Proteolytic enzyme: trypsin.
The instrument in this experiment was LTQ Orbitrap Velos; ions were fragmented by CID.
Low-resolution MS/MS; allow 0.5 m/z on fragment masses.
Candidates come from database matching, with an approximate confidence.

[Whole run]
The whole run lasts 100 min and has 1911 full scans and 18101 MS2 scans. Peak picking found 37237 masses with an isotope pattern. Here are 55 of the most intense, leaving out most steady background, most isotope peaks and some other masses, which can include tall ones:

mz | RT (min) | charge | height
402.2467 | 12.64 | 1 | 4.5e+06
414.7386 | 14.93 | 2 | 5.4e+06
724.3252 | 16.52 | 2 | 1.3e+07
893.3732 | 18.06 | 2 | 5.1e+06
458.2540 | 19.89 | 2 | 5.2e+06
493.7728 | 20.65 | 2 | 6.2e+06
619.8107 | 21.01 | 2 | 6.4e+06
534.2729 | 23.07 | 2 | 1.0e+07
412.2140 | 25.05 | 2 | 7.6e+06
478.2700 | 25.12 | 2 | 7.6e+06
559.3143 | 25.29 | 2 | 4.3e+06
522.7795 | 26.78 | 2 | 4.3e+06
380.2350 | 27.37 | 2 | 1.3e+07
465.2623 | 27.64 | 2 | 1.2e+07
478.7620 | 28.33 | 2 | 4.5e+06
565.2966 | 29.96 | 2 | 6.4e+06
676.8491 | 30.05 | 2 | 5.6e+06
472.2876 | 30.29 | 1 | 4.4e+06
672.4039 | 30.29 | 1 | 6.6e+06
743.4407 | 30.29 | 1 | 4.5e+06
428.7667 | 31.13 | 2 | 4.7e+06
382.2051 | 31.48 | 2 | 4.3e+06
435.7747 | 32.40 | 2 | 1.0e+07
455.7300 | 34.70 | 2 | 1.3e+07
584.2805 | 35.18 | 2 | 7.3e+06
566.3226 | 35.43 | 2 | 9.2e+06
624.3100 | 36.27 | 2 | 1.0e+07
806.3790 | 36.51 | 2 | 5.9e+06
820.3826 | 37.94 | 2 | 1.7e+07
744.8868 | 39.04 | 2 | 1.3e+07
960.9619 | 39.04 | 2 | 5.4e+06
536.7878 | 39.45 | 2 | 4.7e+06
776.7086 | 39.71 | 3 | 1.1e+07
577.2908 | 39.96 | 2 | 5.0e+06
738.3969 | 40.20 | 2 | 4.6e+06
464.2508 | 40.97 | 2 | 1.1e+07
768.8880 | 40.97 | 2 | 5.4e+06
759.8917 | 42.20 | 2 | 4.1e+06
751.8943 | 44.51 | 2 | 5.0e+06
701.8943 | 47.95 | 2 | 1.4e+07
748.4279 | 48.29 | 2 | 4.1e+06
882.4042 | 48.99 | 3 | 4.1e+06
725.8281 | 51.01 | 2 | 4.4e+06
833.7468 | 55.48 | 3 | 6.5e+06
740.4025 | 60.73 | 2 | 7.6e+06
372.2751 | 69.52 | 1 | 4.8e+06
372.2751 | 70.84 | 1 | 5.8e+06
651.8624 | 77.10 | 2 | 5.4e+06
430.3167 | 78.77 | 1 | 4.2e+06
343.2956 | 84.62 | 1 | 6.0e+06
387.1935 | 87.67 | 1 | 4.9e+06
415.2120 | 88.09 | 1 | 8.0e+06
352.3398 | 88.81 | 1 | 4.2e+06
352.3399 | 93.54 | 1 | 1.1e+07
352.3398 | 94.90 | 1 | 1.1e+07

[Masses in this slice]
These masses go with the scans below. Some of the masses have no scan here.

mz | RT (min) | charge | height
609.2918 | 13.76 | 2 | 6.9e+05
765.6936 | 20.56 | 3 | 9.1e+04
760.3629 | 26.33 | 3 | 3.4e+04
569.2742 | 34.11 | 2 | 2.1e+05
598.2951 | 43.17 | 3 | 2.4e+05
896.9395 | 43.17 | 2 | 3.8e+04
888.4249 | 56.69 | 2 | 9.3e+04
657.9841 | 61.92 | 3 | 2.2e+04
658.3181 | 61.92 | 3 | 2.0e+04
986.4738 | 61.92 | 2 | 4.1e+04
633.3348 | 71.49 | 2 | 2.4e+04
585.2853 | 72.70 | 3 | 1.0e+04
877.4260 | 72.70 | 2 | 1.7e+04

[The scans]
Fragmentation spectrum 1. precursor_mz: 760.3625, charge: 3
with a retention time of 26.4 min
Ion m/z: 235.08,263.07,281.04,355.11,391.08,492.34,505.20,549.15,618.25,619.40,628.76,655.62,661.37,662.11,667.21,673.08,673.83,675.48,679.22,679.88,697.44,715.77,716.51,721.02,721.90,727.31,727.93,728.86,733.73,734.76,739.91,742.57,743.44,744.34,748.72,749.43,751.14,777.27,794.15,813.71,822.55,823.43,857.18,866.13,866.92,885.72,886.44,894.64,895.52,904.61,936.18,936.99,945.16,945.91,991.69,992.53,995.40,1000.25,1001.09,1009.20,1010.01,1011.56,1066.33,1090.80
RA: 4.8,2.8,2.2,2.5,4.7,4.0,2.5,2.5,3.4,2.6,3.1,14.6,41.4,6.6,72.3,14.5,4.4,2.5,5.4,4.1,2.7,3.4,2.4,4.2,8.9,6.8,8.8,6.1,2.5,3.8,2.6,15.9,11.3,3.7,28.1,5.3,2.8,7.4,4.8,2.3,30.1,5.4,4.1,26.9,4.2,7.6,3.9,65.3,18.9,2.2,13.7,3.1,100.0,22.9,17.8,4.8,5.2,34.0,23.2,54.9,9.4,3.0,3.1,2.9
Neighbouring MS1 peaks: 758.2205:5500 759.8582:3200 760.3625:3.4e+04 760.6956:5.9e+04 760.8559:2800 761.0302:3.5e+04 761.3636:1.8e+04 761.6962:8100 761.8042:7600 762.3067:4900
Assignments: 355.11 (y3); 1011.56 (y9); 628.76 (y11^2); 822.55 (y15^2); 866.13 (y16^2); 894.64 (y17^2); 945.16 (y18^2); 1009.20 (y19^2); 673.08 (y19^3); 263.07 (b2); 391.08 (b3); 492.34 (b4); 549.15 (b5); 742.57 (b14^2); 936.18 (y18-18^2); 618.25 (b6-18); 235.08 (a2)
Match: VYQTGSGTQTNMNTNEVVAHK, confident

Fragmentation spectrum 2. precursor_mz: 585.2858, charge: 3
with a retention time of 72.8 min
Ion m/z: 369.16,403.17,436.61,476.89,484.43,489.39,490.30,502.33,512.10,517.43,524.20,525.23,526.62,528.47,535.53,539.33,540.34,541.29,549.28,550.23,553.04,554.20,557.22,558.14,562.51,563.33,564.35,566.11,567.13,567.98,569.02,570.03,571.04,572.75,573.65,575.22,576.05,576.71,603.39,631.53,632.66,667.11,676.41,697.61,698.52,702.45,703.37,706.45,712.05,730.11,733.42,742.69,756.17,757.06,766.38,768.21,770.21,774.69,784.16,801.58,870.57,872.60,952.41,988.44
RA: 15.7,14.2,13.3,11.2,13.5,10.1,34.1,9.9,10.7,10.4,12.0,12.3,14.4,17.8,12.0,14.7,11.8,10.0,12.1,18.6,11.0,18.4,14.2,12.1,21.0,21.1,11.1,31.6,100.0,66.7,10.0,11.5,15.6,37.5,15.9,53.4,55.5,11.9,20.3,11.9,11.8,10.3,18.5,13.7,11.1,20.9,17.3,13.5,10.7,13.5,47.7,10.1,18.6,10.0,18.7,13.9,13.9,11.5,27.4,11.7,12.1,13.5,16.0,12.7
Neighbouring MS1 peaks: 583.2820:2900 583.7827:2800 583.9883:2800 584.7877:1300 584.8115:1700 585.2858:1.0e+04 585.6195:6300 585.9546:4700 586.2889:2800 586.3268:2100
Assignments: 403.17 (y4); 490.30 (y5); 603.39 (y6); 766.38 (y7); 952.41 (y9); 476.89 (y9^2); 706.45 (y13^2); 756.17 (y14^2); 988.44 (b9); 576.05 (b10^2); 676.41 (b12^2); 712.05 (b13^2); 567.13 (b10-18^2)
Match: ENVMNTLGEYLSAQGK, fairly confident

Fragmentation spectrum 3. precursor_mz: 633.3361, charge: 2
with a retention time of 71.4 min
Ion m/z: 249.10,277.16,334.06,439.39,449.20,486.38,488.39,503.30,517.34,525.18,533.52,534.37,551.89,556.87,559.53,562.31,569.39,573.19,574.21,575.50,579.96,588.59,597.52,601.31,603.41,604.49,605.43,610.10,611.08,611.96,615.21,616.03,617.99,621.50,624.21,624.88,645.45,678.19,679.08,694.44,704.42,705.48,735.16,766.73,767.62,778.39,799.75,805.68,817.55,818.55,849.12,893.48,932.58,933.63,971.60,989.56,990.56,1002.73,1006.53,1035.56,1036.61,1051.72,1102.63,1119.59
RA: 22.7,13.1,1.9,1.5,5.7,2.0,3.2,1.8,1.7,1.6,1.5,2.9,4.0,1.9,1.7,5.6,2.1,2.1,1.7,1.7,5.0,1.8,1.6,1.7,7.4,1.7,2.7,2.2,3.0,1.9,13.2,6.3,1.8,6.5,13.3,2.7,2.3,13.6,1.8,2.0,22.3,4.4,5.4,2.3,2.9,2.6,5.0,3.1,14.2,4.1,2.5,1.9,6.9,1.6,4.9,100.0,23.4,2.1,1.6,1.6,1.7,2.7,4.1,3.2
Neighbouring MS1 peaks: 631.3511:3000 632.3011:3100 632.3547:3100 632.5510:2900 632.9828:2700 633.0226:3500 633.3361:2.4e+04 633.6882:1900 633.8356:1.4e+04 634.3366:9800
Assignments: 488.39 (y4); 603.41 (y5); 704.42 (y6); 817.55 (y7); 932.58 (y8); 989.56 (y9); 1102.63 (y10); 551.89 (y10^2); 277.16 (b2); 449.20 (b4); 562.31 (b5); 778.39 (b7); 1006.53 (b9); 1119.59 (b10); 971.60 (y9-18); 645.45 (b6-18); 249.10 (a2); 534.37 (a5); 624.21 (p-18^2); 604.49 (y5 iso1); 705.48 (y6 iso1); 818.55 (y7 iso1); 933.63 (y8 iso1); 990.56 (y9 iso1)
Match: YLGDLTDDLLK, confident

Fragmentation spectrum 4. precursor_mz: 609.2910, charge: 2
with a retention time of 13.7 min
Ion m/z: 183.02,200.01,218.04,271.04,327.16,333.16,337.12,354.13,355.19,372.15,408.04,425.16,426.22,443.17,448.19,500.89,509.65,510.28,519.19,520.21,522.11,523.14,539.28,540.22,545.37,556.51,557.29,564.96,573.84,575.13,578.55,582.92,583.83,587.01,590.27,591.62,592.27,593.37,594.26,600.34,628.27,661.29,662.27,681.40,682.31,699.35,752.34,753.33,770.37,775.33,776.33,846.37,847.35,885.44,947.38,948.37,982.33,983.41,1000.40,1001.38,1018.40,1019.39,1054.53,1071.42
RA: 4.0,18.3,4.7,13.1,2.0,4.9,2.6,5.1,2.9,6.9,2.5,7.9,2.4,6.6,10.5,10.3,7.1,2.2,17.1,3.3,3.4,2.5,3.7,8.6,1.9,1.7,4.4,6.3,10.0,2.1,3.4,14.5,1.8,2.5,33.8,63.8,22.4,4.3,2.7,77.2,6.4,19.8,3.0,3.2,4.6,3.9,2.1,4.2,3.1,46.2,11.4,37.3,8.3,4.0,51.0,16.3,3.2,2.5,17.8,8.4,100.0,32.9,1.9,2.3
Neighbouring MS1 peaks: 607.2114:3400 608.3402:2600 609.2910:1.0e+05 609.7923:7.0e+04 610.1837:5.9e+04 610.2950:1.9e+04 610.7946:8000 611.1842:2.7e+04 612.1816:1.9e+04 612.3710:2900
Assignments: nothing assigned
Match: no peptide assigned

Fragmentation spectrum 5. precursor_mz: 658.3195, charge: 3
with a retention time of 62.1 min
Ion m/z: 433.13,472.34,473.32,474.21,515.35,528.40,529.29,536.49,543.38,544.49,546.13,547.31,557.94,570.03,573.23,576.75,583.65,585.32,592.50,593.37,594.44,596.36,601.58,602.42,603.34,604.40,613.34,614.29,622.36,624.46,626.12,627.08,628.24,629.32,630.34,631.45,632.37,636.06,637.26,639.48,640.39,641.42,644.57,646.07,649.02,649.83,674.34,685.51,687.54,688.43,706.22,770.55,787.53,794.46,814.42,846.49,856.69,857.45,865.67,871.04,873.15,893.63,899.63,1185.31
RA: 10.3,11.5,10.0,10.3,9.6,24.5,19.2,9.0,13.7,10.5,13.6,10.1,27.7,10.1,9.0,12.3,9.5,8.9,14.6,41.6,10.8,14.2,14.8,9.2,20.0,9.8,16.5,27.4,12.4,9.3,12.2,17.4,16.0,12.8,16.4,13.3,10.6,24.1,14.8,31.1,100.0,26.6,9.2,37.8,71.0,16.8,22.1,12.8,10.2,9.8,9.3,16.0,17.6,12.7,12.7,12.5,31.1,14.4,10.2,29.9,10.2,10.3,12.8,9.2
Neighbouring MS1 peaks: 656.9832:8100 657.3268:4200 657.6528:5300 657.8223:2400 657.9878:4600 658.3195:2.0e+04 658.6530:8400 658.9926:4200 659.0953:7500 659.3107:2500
Assignments: 474.21 (y4); 674.34 (y6); 787.53 (y7); 639.48 (b6); 557.94 (b10^2); 593.37 (b11^2); 685.51 (b13^2); 814.42 (b15^2); 871.04 (b16^2); 899.63 (b17^2); 603.34 (y5 or y11^2)
Match: SPNPENQEAFALAEELGR at M+1, fairly confident

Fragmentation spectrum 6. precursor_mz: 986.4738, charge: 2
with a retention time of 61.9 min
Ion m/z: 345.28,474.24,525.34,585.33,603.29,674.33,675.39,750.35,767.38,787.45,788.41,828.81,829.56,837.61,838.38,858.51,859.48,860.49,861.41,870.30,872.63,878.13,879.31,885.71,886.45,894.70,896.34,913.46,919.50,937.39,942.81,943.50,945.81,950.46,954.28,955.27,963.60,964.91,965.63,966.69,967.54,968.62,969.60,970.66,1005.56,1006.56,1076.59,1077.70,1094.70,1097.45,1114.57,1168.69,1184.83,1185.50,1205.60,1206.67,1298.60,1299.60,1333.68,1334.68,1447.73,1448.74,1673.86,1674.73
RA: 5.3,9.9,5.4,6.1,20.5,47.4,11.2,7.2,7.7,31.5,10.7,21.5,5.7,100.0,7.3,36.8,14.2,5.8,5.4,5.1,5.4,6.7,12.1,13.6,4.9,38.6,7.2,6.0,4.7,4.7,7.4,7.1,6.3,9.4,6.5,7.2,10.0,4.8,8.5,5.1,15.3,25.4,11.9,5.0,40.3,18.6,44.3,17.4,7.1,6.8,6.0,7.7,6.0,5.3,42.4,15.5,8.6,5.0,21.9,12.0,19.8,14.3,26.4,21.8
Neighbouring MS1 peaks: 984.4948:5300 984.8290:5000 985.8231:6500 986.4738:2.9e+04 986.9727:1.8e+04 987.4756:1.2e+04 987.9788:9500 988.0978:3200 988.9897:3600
Assignments: 345.28 (y3); 474.24 (y4); 603.29 (y5); 674.33 (y6); 787.45 (y7); 858.51 (y8); 1005.56 (y9); 1076.59 (y10); 1205.60 (y11); 1333.68 (y12); 1447.73 (y13); 1673.86 (y15); 837.61 (y15^2); 894.70 (y16^2); 525.34 (b5); 767.38 (b7); 896.34 (b8); 967.54 (b9); 1114.57 (b10); 1185.50 (b11); 1298.60 (b12); 585.33 (y5-18); 750.35 (b7-17); 879.31 (b8-17); 950.46 (b9-17); 1097.45 (b10-17); 675.39 (y6 iso1); 788.41 (y7 iso1); 859.48 (y8 iso1); 1006.56 (y9 iso1); 1077.70 (y10 iso1); 1206.67 (y11 iso1); 1299.60 (b12 iso1); 1334.68 (y12 iso1); 1448.74 (y13 iso1); 1674.73 (y15 iso1)
Match: SPNPENQEAFALAEELGR, confident

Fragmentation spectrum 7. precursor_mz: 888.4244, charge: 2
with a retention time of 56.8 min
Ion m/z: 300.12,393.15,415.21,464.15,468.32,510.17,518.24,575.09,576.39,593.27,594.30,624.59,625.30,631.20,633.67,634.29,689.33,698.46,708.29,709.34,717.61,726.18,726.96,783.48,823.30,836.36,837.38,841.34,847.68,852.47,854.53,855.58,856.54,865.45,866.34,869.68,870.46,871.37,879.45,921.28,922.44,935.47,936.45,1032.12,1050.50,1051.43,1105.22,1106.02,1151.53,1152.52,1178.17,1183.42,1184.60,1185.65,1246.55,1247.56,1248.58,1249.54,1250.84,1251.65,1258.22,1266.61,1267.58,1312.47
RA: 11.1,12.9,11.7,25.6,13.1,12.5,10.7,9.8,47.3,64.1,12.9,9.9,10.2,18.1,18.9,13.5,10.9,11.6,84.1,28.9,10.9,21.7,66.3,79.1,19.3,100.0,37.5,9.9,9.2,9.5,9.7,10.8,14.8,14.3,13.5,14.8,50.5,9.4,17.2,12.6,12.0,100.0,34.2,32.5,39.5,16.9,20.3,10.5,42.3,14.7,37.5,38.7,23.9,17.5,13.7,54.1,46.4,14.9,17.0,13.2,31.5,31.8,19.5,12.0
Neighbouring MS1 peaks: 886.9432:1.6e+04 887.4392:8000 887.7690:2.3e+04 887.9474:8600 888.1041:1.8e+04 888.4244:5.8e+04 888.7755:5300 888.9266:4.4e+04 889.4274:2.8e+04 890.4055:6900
Assignments: 393.15 (y3); 464.15 (y4); 593.27 (y5); 708.29 (y6); 836.36 (y7); 935.47 (y8); 468.32 (y8^2); 1050.50 (y9); 1151.53 (y10); 576.39 (y10^2); 1266.61 (y11); 633.67 (y11^2); 698.46 (y12^2); 726.96 (y13^2); 783.48 (y14^2); 510.17 (b5); 625.30 (b6); 726.18 (b7); 841.34 (b8); 1183.42 (b11); 1312.47 (b12); 823.30 (b8-18); 879.45 (p-18^2); 594.30 (y5 iso1); 837.38 (y7 iso1); 936.45 (y8 iso1); 1152.52 (y10 iso1); 1184.60 (b11 iso1); 1267.58 (y11 iso1)
Match: (pyro)-QVLGEDTDVKDEAAFR, confident

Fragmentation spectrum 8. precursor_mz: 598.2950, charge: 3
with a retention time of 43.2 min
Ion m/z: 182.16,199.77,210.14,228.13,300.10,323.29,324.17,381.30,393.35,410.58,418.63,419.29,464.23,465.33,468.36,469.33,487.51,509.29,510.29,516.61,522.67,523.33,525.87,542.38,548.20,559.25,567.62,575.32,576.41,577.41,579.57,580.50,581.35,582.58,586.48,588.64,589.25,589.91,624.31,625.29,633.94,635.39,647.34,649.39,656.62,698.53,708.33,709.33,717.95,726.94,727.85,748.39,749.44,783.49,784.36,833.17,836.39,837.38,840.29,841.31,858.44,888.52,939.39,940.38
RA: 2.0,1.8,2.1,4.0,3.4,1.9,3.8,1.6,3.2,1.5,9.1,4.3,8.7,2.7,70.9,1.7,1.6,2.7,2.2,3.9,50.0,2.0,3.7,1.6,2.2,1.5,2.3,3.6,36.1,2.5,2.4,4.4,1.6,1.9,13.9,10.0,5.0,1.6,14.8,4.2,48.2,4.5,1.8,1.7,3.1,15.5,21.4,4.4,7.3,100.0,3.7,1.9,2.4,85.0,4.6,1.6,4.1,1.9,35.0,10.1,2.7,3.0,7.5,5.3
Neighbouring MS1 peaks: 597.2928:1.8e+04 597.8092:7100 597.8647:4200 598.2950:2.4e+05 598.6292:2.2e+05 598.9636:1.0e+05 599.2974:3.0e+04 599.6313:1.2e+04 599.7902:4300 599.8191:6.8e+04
Relative to scan 7, the neutral mass is about 17.03 Da heavier. Shared peaks include scan 7's y6, y7, y8^2, y10^2, y11^2, y12^2, y13^2 and y14^2. Shifted by that mass: scan 7's b8 to 858.44.
Assignments: 393.35 (y3); 464.23 (y4); 708.33 (y6); 836.39 (y7); 418.63 (y7^2); 468.36 (y8^2); 525.87 (y9^2); 576.41 (y10^2); 633.94 (y11^2); 698.53 (y12^2); 726.94 (y13^2); 783.49 (y14^2); 522.67 (y14^3); 228.13 (b2); 858.44 (b8); 575.32 (y5-18); 210.14 (b2-18); 324.17 (b3-17); 509.29 (b5-18); 624.31 (b6-18); 465.33 (y4 iso1); 709.33 (y6 iso1); 837.38 (y7 iso1)
Match: QVLGEDTDVKDEAAFR, confident

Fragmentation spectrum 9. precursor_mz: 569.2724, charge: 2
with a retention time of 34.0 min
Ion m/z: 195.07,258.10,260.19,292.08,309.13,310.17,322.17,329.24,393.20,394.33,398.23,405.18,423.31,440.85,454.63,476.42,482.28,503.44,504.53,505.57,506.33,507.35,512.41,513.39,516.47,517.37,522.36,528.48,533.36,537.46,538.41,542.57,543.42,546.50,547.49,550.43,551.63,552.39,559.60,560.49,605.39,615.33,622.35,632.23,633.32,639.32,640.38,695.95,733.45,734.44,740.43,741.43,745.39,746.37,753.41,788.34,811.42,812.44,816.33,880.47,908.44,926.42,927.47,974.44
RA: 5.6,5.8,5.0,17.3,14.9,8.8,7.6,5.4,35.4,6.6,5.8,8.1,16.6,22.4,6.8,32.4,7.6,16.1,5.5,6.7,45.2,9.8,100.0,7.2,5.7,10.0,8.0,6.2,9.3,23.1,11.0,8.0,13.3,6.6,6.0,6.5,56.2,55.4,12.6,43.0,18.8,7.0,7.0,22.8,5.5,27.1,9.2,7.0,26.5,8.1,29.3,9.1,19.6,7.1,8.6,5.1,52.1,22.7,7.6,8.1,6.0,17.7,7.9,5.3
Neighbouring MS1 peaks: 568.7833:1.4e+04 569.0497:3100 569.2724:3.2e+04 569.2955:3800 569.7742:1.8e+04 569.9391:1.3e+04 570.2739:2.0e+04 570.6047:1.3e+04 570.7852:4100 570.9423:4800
Assignments: 322.17 (y2); 393.20 (y3); 506.33 (y4); 605.39 (y5); 733.45 (y6); 880.47 (y7); 440.85 (y7^2); 476.42 (y8^2); 258.10 (b3); 405.18 (b4); 533.36 (b5); 632.23 (b6); 745.39 (b7); 816.33 (b8); 615.33 (b6-17); 560.49 (p-18^2); 394.33 (y3 iso1); 507.35 (y4 iso1); 633.32 (b6 iso1); 734.44 (y6 iso1); 746.37 (b7 iso1)
Match: DAAM(ox)QVLAM(ox)R, confident

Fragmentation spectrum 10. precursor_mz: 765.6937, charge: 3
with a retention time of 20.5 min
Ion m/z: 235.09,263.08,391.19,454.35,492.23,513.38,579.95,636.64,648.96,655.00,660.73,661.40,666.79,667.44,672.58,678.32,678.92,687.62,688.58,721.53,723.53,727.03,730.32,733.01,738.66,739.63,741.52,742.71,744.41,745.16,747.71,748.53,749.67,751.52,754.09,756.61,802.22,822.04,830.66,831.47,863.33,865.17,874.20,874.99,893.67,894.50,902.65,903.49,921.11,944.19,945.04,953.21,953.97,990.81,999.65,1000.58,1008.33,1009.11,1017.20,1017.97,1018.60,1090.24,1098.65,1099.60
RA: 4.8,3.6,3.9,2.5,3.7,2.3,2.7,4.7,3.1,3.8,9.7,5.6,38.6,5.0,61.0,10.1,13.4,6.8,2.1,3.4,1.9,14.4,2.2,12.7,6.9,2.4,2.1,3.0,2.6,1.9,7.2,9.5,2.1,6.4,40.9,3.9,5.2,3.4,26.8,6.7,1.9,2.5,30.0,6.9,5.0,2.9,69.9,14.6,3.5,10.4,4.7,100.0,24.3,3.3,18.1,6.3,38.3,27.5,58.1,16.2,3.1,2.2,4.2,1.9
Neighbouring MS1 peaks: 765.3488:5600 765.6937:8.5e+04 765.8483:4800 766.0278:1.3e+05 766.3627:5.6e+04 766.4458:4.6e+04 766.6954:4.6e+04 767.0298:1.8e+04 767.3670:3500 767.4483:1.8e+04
Relative to scan 1, this peptide measures about 15.99 Da heavier. Shared peaks include scan 1's b2, b3 and b4. Shifted by that mass, divided by the ion's charge: scan 1's y15^2 to 830.66, y16^2 to 874.20, y17^2 to 902.65, y18^2 to 953.21, y19^2 to 1017.20.
Assignments: 454.35 (y4); 579.95 (y10^2); 687.62 (y12^2); 751.52 (y13^2); 830.66 (y15^2); 874.20 (y16^2); 902.65 (y17^2); 953.21 (y18^2); 1017.20 (y19^2); 1098.65 (y20^2); 733.01 (y20^3); 263.08 (b2); 391.19 (b3); 492.23 (b4); 944.19 (y18-18^2); 235.09 (a2); 678.32 (y12-18^2 or y19^3)
Match: VYQTGSGTQTNM(ox)NTNEVVAHK, confident

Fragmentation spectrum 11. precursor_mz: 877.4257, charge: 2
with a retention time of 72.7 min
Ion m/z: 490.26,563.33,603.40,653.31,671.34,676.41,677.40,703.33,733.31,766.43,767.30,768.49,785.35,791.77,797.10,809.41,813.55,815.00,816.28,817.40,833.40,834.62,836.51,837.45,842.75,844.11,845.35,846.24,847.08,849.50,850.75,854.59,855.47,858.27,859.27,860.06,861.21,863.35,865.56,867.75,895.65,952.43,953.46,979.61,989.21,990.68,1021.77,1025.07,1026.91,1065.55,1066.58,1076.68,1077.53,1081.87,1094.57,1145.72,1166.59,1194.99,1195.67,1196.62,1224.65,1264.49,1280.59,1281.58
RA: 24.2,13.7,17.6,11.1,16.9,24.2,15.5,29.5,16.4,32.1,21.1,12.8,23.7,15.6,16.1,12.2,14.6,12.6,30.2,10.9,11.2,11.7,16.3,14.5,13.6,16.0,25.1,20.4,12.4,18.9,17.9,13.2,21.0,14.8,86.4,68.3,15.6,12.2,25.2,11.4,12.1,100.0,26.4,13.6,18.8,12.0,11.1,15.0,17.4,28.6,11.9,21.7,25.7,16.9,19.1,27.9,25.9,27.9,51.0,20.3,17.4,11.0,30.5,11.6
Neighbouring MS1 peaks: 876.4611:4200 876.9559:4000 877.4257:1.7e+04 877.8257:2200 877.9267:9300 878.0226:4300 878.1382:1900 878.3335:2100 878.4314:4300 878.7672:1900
The same neutral mass as scan 2, in a different charge state and at about the same time. Recurring here: that scan's y5, y6, y7 and y9.
Assignments: 490.26 (y5); 603.40 (y6); 766.43 (y7); 952.43 (y9); 1065.55 (y10); 1166.59 (y11); 1280.59 (y12); 859.27 (b8); 1264.49 (b11); 671.34 (b6-18); 785.35 (b7-17); 953.46 (y9 iso1); 1066.58 (y10 iso1); 1281.58 (y12 iso1)
Match: ENVMNTLGEYLSAQGK, confident

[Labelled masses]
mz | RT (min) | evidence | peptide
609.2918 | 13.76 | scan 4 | unlabelled
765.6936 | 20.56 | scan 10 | VYQTGSGTQTNM(ox)NTNEVVAHK
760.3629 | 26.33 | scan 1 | VYQTGSGTQTNMNTNEVVAHK
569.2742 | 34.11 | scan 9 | DAAM(ox)QVLAM(ox)R
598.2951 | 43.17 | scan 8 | QVLGEDTDVKDEAAFR
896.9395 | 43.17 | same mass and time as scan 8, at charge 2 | QVLGEDTDVKDEAAFR
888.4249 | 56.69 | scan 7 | (pyro)-QVLGEDTDVKDEAAFR
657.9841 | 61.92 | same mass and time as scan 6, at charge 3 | SPNPENQEAFALAEELGR
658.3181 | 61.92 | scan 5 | SPNPENQEAFALAEELGR at M+1
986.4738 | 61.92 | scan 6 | SPNPENQEAFALAEELGR
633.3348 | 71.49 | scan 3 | YLGDLTDDLLK
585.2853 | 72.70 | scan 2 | ENVMNTLGEYLSAQGK
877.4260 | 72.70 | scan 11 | ENVMNTLGEYLSAQGK